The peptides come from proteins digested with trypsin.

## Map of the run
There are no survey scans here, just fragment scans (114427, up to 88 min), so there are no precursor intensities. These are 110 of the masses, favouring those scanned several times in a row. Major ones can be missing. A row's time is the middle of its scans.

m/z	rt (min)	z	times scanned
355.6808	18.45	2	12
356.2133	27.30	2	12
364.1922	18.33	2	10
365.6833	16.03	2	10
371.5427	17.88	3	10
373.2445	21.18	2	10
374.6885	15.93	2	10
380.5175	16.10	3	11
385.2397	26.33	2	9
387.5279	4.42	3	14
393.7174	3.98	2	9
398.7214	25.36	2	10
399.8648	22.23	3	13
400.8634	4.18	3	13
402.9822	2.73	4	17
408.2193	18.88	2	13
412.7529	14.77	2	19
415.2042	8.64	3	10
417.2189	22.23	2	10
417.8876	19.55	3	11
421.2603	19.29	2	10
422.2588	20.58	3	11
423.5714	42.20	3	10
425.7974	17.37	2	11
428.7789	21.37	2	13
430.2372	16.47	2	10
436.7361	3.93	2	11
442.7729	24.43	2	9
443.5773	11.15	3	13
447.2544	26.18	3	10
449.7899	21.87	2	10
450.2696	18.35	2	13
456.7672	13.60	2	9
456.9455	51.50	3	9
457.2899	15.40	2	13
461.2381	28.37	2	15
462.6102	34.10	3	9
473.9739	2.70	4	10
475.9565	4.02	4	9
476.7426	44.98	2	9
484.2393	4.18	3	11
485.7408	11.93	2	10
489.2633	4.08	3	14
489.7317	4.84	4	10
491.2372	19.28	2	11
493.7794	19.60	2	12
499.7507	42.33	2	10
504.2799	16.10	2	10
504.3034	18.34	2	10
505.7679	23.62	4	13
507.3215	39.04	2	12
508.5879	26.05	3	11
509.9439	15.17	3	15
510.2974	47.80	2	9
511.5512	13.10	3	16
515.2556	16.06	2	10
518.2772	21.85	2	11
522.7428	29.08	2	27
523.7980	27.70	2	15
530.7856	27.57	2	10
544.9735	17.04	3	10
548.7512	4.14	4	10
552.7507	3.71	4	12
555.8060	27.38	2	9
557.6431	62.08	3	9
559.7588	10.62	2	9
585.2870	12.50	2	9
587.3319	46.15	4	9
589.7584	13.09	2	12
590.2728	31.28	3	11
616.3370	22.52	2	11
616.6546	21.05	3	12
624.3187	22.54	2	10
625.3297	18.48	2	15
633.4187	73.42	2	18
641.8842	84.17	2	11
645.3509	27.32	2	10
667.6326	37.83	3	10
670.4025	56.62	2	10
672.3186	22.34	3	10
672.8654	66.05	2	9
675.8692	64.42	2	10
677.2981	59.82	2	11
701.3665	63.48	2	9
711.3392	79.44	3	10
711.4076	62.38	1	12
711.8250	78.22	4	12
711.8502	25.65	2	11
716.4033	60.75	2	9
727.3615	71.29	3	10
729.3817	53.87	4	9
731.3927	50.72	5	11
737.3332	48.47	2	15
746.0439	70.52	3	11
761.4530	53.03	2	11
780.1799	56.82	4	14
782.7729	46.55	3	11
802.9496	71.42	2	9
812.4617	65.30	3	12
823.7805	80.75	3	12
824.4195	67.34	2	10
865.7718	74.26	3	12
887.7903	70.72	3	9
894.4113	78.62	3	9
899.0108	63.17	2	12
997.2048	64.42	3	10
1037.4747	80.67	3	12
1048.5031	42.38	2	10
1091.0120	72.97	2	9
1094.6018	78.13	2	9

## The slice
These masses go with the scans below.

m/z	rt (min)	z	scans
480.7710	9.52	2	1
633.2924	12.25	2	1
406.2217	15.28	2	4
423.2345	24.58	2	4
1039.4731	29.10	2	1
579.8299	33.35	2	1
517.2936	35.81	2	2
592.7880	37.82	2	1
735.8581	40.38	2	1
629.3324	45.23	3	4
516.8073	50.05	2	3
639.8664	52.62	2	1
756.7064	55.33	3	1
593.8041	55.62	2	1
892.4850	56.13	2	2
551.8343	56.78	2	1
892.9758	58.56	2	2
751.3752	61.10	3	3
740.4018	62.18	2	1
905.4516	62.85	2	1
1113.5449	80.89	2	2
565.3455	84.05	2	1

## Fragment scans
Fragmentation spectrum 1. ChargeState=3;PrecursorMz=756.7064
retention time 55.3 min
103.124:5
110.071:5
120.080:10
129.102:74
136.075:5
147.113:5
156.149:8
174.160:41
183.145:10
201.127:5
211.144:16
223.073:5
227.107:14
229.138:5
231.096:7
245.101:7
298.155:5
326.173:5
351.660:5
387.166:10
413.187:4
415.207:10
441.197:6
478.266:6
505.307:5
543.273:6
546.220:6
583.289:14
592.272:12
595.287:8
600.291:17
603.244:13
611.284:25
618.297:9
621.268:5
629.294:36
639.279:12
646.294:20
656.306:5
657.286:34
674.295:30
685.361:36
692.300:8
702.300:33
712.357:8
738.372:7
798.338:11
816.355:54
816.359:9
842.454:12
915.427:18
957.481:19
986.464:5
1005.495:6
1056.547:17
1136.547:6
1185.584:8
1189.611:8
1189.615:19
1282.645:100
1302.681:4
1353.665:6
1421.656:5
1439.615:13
Assignment: PM(ox)SVDGVNVAPEVDSVLQHMK
Probability: 0.85
Not ruled out: P(ox)MSVDGVNVAPEVDSVLQHMK, 0.10
Peak annotations, taking the likeliest candidate: imm H 110.071 | y1-H2O+ 129.102 | y1+ 147.113 | b4-H2O+ 413.187 | y3+ 415.207 | int(PEVD) 441.197 | y4+ 543.273 | b5+ 546.220 | b6+ 603.244 | b7+ 702.300 | b8-H2O+ 798.338 | b8+ 816.355 | y7+ 842.454 | b9+ 915.427 | y8+ 957.481 | b10+ 986.464 | y9+ 1056.547 | y10+ 1185.584 | y11+ 1282.645 | y12+ 1353.665

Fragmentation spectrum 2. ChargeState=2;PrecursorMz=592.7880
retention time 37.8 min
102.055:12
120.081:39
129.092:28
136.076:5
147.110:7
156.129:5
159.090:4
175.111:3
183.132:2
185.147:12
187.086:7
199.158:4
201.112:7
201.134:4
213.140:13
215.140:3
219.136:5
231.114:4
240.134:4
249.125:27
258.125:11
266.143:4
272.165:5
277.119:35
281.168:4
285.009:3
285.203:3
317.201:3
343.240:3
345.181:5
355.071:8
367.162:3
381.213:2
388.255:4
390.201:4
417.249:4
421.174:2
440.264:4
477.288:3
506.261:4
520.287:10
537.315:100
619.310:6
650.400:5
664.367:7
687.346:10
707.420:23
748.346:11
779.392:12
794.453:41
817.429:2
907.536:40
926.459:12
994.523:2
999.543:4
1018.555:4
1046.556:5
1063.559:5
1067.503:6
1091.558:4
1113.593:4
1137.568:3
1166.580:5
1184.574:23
Assignment: AGEFDFEAAVK at M+1
Probability: 0.65
Not ruled out: none of these, 0.35
Peak annotations: imm E 102.055 | imm F 120.081 | y4+ 388.255 | y7++ 390.201 | y6+ 664.367 | y7+ 779.392 | y8+ 926.459

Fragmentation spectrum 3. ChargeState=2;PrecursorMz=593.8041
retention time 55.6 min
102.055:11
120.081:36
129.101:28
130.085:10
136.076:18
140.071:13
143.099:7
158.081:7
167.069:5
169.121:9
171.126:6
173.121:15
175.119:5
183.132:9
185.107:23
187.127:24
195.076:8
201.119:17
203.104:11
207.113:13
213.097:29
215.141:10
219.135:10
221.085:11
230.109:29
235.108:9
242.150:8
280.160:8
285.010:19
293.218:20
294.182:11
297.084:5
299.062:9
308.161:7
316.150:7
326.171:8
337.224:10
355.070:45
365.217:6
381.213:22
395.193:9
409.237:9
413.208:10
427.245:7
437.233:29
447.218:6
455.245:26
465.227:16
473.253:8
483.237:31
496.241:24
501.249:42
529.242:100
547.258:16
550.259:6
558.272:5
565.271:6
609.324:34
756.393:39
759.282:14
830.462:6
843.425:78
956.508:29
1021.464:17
Assignment: ETLSFLDSFK
Probability: 0.99
Not ruled out: none found
Peak annotations: a1+ 102.055 | imm F 120.081 | y1-H2O+ 129.101 | y1-NH3+ 130.085 | a2+ 203.104 | y2+ 294.182 | int(LDS) 316.150 | b3-H2O+ 326.171 | y3+ 381.213 | b4-H2O+ 413.208 | y4+ 496.241 | y5+ 609.324 | y6+ 756.393 | y7+ 843.425 | y8+ 956.508

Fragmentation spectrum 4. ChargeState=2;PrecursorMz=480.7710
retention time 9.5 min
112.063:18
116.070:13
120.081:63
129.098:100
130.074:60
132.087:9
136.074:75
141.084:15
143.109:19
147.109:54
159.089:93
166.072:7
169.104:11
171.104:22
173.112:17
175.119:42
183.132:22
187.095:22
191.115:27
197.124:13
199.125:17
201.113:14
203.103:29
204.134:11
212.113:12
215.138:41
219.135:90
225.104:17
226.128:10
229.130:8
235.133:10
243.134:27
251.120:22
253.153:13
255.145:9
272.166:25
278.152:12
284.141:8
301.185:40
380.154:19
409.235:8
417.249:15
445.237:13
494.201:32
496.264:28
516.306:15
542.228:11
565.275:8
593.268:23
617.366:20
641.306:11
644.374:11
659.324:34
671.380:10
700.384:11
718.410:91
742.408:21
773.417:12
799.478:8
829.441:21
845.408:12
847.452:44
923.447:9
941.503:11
Assignment: IETTVIER
Probability: 0.99
Not ruled out: none found
Peak annotations: y1+ 175.119 | a2+ 215.138 | b2+ 243.134 | y3+ 417.249 | b4+ 445.237 | y4+ 516.306 | y5+ 617.366 | y6+ 718.410 | y7-H2O+ 829.441 | y7+ 847.452

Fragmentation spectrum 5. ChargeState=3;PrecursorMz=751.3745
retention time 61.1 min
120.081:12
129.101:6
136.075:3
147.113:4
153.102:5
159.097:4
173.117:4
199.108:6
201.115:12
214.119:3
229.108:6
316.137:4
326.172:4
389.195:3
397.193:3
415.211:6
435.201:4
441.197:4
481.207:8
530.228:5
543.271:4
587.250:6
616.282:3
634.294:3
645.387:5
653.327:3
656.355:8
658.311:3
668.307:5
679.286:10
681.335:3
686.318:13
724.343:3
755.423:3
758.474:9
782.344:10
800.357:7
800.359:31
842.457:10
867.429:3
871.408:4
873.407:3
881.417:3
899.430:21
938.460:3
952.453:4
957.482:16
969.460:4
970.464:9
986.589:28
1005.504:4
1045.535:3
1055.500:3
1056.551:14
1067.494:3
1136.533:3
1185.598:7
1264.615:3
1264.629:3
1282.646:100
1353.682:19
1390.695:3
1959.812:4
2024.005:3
Compared with scan 1, this peptide measures about 16.00 Da lighter. Recurring here: scan 1's y3+, y4+, y7+, y8+, y9+, y10+, y11+ and y12+. Shifted by that mass: that scan's b5+ to 530.228, b6+ to 587.250, b7+ to 686.318, b8+ to 800.359, b9+ to 899.430.
Assignment: PMSVDGVNVAPEVDSVLQHMK
Probability: 0.99
Not ruled out: none found
Peak annotations: y1-H2O+ 129.101 | y1+ 147.113 | int(VN) 214.119 | int(PEV) 326.172 | b4-H2O+ 397.193 | y3+ 415.211 | int(PEVD) 441.197 | b5+ 530.228 | y4+ 543.271 | b6+ 587.250 | y5+ 656.355 | b7-H2O+ 668.307 | b7+ 686.318 | y6+ 755.423 | b8-H2O+ 782.344 | b8+ 800.359 | y7+ 842.457 | b9-H2O+ 881.417 | b9+ 899.430 | b10-H2O+ 952.453 | y8+ 957.482 | b10+ 970.464 | y9+ 1056.551 | y10+ 1185.598 | y11-H2O+ 1264.629 | y11+ 1282.646 | y12+ 1353.682 | y19+ 2024.005

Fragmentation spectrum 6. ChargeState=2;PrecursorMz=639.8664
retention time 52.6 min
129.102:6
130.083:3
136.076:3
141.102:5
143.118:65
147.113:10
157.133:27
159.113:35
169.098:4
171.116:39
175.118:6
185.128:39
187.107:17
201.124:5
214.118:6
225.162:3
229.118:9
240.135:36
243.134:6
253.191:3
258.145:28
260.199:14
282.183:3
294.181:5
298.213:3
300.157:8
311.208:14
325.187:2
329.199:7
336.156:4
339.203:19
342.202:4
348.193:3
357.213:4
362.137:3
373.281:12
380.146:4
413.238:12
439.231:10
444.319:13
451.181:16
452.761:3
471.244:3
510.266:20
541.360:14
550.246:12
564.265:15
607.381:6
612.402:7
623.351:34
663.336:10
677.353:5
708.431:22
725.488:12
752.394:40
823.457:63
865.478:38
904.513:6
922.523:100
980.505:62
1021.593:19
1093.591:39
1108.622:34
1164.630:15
Assignment: GLSVVDTYALLK
Probability: 0.99
Not ruled out: none found
Peak annotations: y1-H2O+ 129.102 | imm Y 136.076 | a2+ 143.118 | y1+ 147.113 | int(SV-CO) 159.113 | int(SV-H2O) 169.098 | int(SV) 187.107 | int(LS) 201.124 | b3-H2O+ 240.135 | b3+ 258.145 | y2+ 260.199 | int(TYA) 336.156 | b4-H2O+ 339.203 | int(YAL) 348.193 | b4+ 357.213 | int(DTY-H2O) 362.137 | y3+ 373.281 | int(DTY) 380.146 | y4+ 444.319 | int(DTYA) 451.181 | y8-H2O++ 452.761 | y5+ 607.381 | y6+ 708.431 | y7+ 823.457 | y8-H2O+ 904.513 | y8+ 922.523 | y9+ 1021.593 | y10+ 1108.622
Likely also present: LALDIEIATYR (2+, m/z 639.36): y1+ 175.118 | b2+ 185.128 | b3+ 298.213 | b4+ 413.238 | y3+ 439.231 | y4+ 510.266 | y5+ 623.351 | y6+ 752.394 | y7+ 865.478 | y8+ 980.505 | y9+ 1093.591 | y10+ 1164.630

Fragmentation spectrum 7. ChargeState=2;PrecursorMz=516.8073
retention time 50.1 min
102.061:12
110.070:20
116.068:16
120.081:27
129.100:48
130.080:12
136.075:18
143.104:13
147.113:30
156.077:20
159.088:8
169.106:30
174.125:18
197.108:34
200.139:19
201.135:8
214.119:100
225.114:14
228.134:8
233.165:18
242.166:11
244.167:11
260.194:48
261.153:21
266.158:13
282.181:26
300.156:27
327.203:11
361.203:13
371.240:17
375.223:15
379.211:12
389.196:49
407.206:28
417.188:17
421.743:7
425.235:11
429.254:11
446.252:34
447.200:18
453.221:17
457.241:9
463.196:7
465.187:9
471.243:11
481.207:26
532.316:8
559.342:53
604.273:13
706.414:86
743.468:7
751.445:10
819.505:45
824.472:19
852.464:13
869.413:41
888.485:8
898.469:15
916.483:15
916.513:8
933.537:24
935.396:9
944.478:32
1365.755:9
Assignment: VNIFLADIK
Probability: 0.99
Not ruled out: none found
Peak annotations: imm F 120.081 | y1+ 147.113 | b2+ 214.119 | y2+ 260.194 | int(LAD) 300.156 | b3+ 327.203 | y3+ 375.223 | y4+ 446.252 | b4-NH3+ 457.241 | y5+ 559.342 | y6+ 706.414 | y7+ 819.505 | y8-NH3+ 916.513 | y8+ 933.537

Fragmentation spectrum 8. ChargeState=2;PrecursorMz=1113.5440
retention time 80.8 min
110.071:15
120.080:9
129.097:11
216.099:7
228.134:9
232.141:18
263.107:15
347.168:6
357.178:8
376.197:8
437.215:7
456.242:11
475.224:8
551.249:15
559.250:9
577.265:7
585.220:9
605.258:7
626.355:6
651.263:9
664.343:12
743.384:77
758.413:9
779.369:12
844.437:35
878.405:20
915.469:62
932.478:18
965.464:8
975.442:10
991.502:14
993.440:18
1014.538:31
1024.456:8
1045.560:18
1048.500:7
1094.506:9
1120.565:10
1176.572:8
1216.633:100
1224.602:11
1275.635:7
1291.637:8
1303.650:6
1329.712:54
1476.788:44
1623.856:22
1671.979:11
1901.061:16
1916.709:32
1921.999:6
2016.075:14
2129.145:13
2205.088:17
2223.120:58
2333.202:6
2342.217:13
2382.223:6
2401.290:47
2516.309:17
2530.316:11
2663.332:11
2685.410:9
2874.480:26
Assignment: DTNGSQFFITTVATPWLDGR
Probability: 0.75
Not ruled out: NTNGSQFFITTVATPWLDGR at M+1, 0.20
Peak annotations, taking the likeliest candidate: imm F 120.080 | int(TN) 216.099 | y2+ 232.141 | y3+ 347.168 | y6+ 743.384 | y7+ 844.437 | y8+ 915.469 | b9-NH3+ 993.440 | y9+ 1014.538 | y11+ 1216.633 | y12+ 1329.712 | y13+ 1476.788 | y14+ 1623.856

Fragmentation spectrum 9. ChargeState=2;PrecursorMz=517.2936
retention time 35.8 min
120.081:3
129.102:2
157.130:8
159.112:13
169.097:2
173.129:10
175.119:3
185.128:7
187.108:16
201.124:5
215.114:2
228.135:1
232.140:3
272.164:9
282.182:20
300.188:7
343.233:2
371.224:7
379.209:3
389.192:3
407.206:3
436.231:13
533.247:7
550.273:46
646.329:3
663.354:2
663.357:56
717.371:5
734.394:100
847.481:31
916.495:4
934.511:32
Assignment: VSIAINGFGR
Probability: 0.99
Not ruled out: none found
Peak annotations: imm F 120.081 | a2+ 159.112 | b2-H2O+ 169.097 | int(SI-CO) 173.129 | y1+ 175.119 | int(IA) 185.128 | b2+ 187.108 | int(SI) 201.124 | y2-NH3+ 215.114 | int(IN) 228.135 | y2+ 232.140 | b3-H2O+ 282.182 | b3+ 300.188 | a4+ 343.233 | b4+ 371.224 | y3+ 379.209 | y4+ 436.231 | y5-NH3+ 533.247 | y5+ 550.273 | y6-NH3+ 646.329 | y6+ 663.357 | y7-NH3+ 717.371 | y7+ 734.394 | y8+ 847.481 | y9-H2O+ 916.495 | y9+ 934.511

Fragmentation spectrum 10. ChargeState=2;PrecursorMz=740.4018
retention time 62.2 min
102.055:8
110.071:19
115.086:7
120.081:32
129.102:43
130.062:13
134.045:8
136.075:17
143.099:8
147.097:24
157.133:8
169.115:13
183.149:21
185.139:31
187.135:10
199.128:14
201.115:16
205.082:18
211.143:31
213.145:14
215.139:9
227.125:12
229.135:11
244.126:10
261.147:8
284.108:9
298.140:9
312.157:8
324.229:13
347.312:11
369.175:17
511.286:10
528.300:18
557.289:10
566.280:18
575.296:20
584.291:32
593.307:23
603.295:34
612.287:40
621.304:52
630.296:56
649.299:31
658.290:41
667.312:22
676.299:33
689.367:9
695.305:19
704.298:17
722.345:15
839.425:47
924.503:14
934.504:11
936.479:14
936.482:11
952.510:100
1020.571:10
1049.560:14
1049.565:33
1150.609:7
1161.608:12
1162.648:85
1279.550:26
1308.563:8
Assignment: KDGGLGPVDIPLIAD
Probability: 0.99
Not ruled out: none found
Peak annotations: y1+ 134.045 | y2+ 205.082 | int(PVD) 312.157 | int(IPL) 324.229 | int(GPVD) 369.175 | y5+ 528.300 | b9+ 839.425 | b10-H2O+ 934.504 | b10+ 952.510 | b11+ 1049.565 | b12+ 1162.648

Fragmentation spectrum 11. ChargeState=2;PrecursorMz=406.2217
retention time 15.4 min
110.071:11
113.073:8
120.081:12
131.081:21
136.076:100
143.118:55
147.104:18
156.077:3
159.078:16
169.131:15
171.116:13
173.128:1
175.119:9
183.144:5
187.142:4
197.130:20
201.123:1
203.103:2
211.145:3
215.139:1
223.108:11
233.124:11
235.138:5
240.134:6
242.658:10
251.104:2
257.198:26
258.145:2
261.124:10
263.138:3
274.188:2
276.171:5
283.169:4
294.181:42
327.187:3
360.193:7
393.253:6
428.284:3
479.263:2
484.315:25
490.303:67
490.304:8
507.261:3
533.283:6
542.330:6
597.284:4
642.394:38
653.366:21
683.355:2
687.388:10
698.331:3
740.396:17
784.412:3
Assignment: ASYPVFK
Probability: 0.99
Not ruled out: none found
Peak annotations: imm F 120.081 | a2+ 131.081 | imm Y 136.076 | b2+ 159.078 | int(PV) 197.130 | int(SY-CO) 223.108 | int(SY) 251.104 | int(YP) 261.124 | y2-H2O+ 276.171 | y2+ 294.181 | y5++ 327.187 | int(YPV) 360.193 | y3+ 393.253 | y4+ 490.303 | int(YPVF) 507.261 | y5+ 653.366 | y6+ 740.396

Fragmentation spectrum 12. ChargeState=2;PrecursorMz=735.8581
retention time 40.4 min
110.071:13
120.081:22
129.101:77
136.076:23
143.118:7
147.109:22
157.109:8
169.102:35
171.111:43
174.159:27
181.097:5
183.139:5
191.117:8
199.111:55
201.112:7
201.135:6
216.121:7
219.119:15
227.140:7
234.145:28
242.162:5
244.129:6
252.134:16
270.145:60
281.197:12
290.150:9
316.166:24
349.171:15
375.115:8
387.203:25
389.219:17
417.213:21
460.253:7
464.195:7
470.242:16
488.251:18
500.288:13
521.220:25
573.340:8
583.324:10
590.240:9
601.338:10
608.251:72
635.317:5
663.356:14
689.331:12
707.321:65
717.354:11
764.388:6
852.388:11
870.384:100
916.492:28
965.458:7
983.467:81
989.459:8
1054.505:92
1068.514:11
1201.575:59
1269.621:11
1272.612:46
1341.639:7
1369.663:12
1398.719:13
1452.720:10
Assignment: TPAFALYVSGDDSK
Probability: 0.99
Not ruled out: none found
Peak annotations: imm F 120.081 | y1-H2O+ 129.101 | imm Y 136.076 | a2+ 171.111 | b2-H2O+ 181.097 | y2+ 234.145 | int(VSG) 244.129 | b3-H2O+ 252.134 | b3+ 270.145 | int(AFA) 290.150 | int(PAF) 316.166 | y3+ 349.171 | int(SGDD) 375.115 | int(PAFA) 387.203 | a4+ 389.219 | b4+ 417.213 | a5+ 460.253 | y4+ 464.195 | b5-H2O+ 470.242 | b5+ 488.251 | int(PAFAL) 500.288 | y5+ 521.220 | a6+ 573.340 | b6-H2O+ 583.324 | y6-H2O+ 590.240 | b6+ 601.338 | y6+ 608.251 | y7+ 707.321 | y8+ 870.384 | y9-H2O+ 965.458 | y9+ 983.467 | y10+ 1054.505 | y11+ 1201.575 | y12+ 1272.612 | y13+ 1369.663

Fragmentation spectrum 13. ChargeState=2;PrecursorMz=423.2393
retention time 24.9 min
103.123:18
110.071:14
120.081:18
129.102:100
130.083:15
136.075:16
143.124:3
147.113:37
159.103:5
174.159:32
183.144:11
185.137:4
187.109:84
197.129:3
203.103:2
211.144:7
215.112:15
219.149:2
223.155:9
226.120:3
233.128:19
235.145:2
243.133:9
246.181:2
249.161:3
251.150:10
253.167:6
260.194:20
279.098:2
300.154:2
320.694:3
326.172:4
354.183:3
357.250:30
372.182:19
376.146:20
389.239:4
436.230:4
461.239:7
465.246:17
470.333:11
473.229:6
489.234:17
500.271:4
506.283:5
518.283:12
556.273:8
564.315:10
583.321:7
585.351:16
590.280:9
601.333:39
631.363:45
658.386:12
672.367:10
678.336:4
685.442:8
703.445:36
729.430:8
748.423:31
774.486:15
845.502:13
Assignment: PYDLPIK
Probability: 0.99
Not ruled out: none found
Peak annotations: y1-H2O+ 129.102 | imm Y 136.075 | y1+ 147.113 | a2+ 233.128 | y2+ 260.194 | int(DLP) 326.172 | y3+ 357.250 | b3+ 376.146 | a4+ 461.239 | y4+ 470.333 | b4+ 489.234 | y5+ 585.351 | y6+ 748.423

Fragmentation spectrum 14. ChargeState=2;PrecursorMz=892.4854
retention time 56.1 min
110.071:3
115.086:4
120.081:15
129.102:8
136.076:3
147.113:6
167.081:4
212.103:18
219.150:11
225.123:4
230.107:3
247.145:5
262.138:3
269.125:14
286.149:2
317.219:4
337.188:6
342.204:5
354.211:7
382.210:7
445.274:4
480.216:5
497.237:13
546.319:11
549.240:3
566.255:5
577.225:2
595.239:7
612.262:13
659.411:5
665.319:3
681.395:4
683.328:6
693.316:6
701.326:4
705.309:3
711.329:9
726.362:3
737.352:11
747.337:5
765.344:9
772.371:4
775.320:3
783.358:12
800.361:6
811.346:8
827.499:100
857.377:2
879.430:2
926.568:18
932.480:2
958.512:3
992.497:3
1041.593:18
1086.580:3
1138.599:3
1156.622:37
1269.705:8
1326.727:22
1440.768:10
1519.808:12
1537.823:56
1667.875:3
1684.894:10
Assignment: VFPNGLDDVPALTQGIK
Probability: 0.99
Not ruled out: none found
Peak annotations: imm F 120.081 | y1-H2O+ 129.102 | y1+ 147.113 | int(PN) 212.103 | a2+ 219.150 | b2+ 247.145 | int(PNG) 269.125 | y3+ 317.219 | int(PNGL) 382.210 | y4+ 445.274 | int(PNGLD) 497.237 | y5+ 546.319 | int(PNGLDD) 612.262 | y6+ 659.411 | y8+ 827.499 | y9+ 926.568 | y10+ 1041.593 | y11+ 1156.622 | y12+ 1269.705 | y13+ 1326.727 | y14+ 1440.768 | y15-H2O+ 1519.808 | y15+ 1537.823 | y16-NH3+ 1667.875 | y16+ 1684.894

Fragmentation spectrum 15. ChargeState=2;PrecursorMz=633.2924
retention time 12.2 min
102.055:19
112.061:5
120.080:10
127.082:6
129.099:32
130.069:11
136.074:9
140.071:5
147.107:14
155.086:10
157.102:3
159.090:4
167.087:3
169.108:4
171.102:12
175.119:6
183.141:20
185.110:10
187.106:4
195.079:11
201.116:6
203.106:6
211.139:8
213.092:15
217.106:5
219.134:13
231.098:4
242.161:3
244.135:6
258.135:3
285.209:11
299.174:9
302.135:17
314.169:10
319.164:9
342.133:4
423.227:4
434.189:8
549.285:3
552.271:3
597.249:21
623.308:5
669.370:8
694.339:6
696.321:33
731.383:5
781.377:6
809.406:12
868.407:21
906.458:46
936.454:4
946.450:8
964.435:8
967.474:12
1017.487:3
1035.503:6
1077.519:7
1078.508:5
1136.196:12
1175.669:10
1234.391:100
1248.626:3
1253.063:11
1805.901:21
Assignment: ETEPIVYDGDK
Probability: 0.90
Not ruled out: none found
Peak annotations: a1+ 102.055 | imm Y 136.074 | b2+ 231.098 | y3-NH3+ 302.135 | y3+ 319.164 | b3-H2O+ 342.133 | y4+ 434.189 | b5-H2O+ 552.271 | y5+ 597.249 | y6+ 696.321 | y7+ 809.406 | y8+ 906.458 | y9-H2O+ 1017.487 | y9+ 1035.503

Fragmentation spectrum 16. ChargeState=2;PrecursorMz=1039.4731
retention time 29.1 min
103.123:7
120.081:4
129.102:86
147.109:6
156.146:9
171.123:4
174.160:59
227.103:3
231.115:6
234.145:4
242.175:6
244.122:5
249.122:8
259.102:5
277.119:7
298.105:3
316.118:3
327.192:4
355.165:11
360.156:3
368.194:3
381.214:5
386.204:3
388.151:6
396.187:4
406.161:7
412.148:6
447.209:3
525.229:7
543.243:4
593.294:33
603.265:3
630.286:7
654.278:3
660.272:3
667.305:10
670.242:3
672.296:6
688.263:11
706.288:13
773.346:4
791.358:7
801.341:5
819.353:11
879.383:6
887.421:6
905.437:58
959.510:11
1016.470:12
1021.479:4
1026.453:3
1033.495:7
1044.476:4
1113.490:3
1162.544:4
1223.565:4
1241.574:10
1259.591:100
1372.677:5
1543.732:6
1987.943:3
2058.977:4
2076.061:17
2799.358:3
Assignment: EFEEGGGLPEQPTNPDFSK
Probability: 0.99
Not ruled out: none found
Peak annotations: imm F 120.081 | y1-H2O+ 129.102 | int(PE) 227.103 | y2+ 234.145 | a2+ 249.122 | b2+ 277.119 | int(PEQ) 355.165 | int(PDF) 360.156 | y3+ 381.214 | b3-H2O+ 388.151 | b3+ 406.161 | int(PTNPD) 525.229 | y5+ 593.294 | int(PEQPTN) 667.305 | int(PTNPDF) 672.296 | b7-H2O+ 688.263 | y7-NH3+ 791.358 | b8-H2O+ 801.341 | b8+ 819.353 | y8-H2O+ 887.421 | y8+ 905.437 | y9-NH3+ 1016.470 | y9+ 1033.495 | y10+ 1162.544 | y11-H2O+ 1241.574 | y11+ 1259.591 | y12+ 1372.677 | y15+ 1543.732

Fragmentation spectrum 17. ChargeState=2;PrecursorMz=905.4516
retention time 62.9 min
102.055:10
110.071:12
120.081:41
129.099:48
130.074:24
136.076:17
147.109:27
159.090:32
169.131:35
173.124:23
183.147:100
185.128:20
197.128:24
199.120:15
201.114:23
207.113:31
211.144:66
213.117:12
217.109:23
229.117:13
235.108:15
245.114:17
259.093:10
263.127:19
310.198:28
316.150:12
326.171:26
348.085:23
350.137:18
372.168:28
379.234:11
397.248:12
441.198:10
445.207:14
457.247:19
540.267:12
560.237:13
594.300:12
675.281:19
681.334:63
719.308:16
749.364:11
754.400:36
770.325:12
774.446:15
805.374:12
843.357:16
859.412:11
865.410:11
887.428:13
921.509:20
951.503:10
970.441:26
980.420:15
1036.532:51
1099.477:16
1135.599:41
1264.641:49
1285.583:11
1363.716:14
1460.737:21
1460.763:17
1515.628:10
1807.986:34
Assignment: SFDPVEVDFSQVIEAK
Probability: 0.99
Not ruled out: none found
Peak annotations: imm E 102.055 | imm F 120.081 | a2+ 207.113 | b2+ 235.108 | int(PVE) 326.171 | b3+ 350.137 | int(DPVE) 441.198 | int(PVEVD) 540.267 | y7+ 774.446 | y8+ 921.509 | y9+ 1036.532 | y10+ 1135.599 | y11+ 1264.641 | y12+ 1363.716 | y13+ 1460.763

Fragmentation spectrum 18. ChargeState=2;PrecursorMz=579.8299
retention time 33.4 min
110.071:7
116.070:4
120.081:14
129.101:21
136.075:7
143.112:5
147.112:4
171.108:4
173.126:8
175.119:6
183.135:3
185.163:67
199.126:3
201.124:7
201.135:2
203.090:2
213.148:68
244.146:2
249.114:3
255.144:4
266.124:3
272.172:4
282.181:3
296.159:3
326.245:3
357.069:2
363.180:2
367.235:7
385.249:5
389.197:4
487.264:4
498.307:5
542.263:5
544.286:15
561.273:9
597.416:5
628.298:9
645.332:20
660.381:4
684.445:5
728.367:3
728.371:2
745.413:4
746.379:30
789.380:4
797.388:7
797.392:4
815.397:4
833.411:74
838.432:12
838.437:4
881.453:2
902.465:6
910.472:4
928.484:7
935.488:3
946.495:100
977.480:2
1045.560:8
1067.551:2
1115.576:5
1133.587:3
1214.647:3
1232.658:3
Assignment: IVLSTTGNTPR
Probability: 0.99
Not ruled out: none found
Peak annotations: y1+ 175.119 | a2+ 185.163 | int(LS) 201.124 | y2-NH3+ 255.144 | y2+ 272.172 | b3+ 326.245 | y4+ 487.264 | y5+ 544.286 | y6+ 645.332 | y7-H2O+ 728.367 | y7+ 746.379 | y8-H2O+ 815.397 | y8+ 833.411 | y9-H2O+ 928.484 | y9+ 946.495 | y10+ 1045.560

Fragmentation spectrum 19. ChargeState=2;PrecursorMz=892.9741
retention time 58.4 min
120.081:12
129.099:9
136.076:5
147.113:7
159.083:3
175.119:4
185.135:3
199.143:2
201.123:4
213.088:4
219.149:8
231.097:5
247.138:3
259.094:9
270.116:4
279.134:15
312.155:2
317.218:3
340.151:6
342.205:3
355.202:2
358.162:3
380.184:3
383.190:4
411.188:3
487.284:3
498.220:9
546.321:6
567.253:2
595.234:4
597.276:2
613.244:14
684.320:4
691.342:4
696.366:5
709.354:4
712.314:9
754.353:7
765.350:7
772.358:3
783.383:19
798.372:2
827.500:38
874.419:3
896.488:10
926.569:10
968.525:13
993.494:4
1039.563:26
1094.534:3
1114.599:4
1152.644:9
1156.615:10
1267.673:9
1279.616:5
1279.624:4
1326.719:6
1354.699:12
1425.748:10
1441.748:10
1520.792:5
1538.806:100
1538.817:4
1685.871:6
Compared with scan 14, the neutral mass is about 0.98 Da heavier. The peaks in common include scan 14's y1+, y3+, y5+, y8+, y9+, y11+ and y13+. Shifted by that mass: scan 14's y14+ to 1441.748, y15+ to 1538.806, y16+ to 1685.871.
Assignment: VFPN(deam)GLDDVPALTQGIK
Probability: 0.99
Not ruled out: none found
Peak annotations: imm F 120.081 | y1+ 147.113 | int(PN(deam)) 213.088 | a2+ 219.149 | int(DVP) 312.155 | y3+ 317.218 | int(PN(deam)GL) 383.190 | int(PN(deam)GLD) 498.220 | y5+ 546.321 | int(PN(deam)GLDD) 613.244 | y8+ 827.500 | y9+ 926.569 | y11+ 1156.615 | y13+ 1326.719 | y14+ 1441.748 | y15-H2O+ 1520.792 | y15+ 1538.806 | y16+ 1685.871

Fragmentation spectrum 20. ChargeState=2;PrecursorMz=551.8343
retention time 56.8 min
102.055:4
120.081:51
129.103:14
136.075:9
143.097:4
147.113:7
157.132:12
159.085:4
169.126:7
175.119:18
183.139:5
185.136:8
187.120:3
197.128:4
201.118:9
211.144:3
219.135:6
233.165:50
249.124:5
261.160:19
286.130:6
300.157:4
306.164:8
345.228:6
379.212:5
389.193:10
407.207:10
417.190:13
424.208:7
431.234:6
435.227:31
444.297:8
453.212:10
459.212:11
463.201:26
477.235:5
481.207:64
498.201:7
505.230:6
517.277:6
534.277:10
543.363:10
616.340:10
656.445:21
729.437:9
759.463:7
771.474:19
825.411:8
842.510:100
Assignment: FIADLVVGLR
Probability: 0.99
Not ruled out: none found
Peak annotations: imm F 120.081 | y1+ 175.119 | a2+ 233.165 | b2+ 261.160 | int(IAD) 300.157 | y3+ 345.228 | y4+ 444.297 | y5+ 543.363 | y6+ 656.445 | y7+ 771.474 | y8+ 842.510

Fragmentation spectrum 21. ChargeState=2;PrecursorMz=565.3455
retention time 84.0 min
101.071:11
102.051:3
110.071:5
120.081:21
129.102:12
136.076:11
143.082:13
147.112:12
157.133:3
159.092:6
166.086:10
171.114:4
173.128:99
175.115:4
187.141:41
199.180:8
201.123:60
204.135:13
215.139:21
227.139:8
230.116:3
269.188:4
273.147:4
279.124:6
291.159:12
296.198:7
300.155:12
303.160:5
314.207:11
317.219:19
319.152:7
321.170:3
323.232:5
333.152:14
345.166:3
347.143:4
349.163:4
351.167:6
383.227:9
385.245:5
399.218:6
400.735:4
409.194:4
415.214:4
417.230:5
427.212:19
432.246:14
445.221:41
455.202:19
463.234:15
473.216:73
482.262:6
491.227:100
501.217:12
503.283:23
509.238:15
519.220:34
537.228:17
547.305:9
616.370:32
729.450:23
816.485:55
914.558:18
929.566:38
Assignment: SLLSLLADLGK
Probability: 0.99
Not ruled out: none found
Peak annotations: y1-H2O+ 129.102 | y1+ 147.112 | a2+ 173.128 | b2+ 201.123 | y2+ 204.135 | b3-H2O+ 296.198 | int(LAD) 300.155 | b3+ 314.207 | y3+ 317.219 | b4-H2O+ 383.227 | int(SLLA) 385.245 | y4-NH3+ 415.214 | y4+ 432.246 | y5+ 503.283 | y6+ 616.370 | y7+ 729.450 | y8+ 816.485 | y9+ 929.566

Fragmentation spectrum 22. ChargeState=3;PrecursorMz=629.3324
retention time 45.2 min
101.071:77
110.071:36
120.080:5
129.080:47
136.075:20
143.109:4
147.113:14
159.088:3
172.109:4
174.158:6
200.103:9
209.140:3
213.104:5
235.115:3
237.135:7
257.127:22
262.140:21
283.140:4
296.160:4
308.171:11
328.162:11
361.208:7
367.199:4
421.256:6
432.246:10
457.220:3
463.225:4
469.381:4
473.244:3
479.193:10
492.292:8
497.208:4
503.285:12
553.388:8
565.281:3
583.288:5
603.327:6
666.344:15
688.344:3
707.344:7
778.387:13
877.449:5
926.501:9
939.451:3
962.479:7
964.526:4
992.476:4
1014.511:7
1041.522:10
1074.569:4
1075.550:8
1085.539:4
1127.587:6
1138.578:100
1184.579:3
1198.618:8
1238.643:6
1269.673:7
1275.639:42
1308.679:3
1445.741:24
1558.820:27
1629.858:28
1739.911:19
Assignment: GAQAIAVHPDFLYAAVDK
Probability: 0.99
Not ruled out: none found
Peak annotations: a2+ 101.071 | imm H 110.071 | imm F 120.080 | imm Y 136.075 | y1+ 147.113 | int(AQ-CO) 172.109 | int(AQ) 200.103 | int(VH-CO) 209.140 | int(VH) 237.135 | b3+ 257.127 | y2+ 262.140 | int(AVH) 308.171 | b4+ 328.162 | y3+ 361.208 | int(IAVH) 421.256 | y4+ 432.246 | y5+ 503.285 | y6+ 666.344 | int(PDFLYA) 707.344 | y8+ 926.501 | y9+ 1041.522 | y10+ 1138.578 | y11+ 1275.639 | y13+ 1445.741 | y14+ 1558.820 | y15+ 1629.858 | y16-H2O+ 1739.911

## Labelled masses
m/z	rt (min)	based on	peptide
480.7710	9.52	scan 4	IETTVIER
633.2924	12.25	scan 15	ETEPIVYDGDK
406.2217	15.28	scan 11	ASYPVFK
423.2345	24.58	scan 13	PYDLPIK
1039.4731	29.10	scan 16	EFEEGGGLPEQPTNPDFSK
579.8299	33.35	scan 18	IVLSTTGNTPR
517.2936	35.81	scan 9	VSIAINGFGR
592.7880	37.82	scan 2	AGEFDFEAAVK at M+1 (uncertain)
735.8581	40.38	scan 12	TPAFALYVSGDDSK
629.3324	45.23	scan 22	GAQAIAVHPDFLYAAVDK
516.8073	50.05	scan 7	VNIFLADIK
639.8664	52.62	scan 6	GLSVVDTYALLK
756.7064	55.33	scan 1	PM(ox)SVDGVNVAPEVDSVLQHMK (site uncertain)
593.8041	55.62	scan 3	ETLSFLDSFK
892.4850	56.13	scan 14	VFPNGLDDVPALTQGIK
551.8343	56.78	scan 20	FIADLVVGLR
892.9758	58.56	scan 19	VFPN(deam)GLDDVPALTQGIK
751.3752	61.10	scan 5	PMSVDGVNVAPEVDSVLQHMK
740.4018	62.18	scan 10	KDGGLGPVDIPLIAD
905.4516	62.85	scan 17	SFDPVEVDFSQVIEAK
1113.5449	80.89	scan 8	DTNGSQFFITTVATPWLDGR (uncertain)
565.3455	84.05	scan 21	SLLSLLADLGK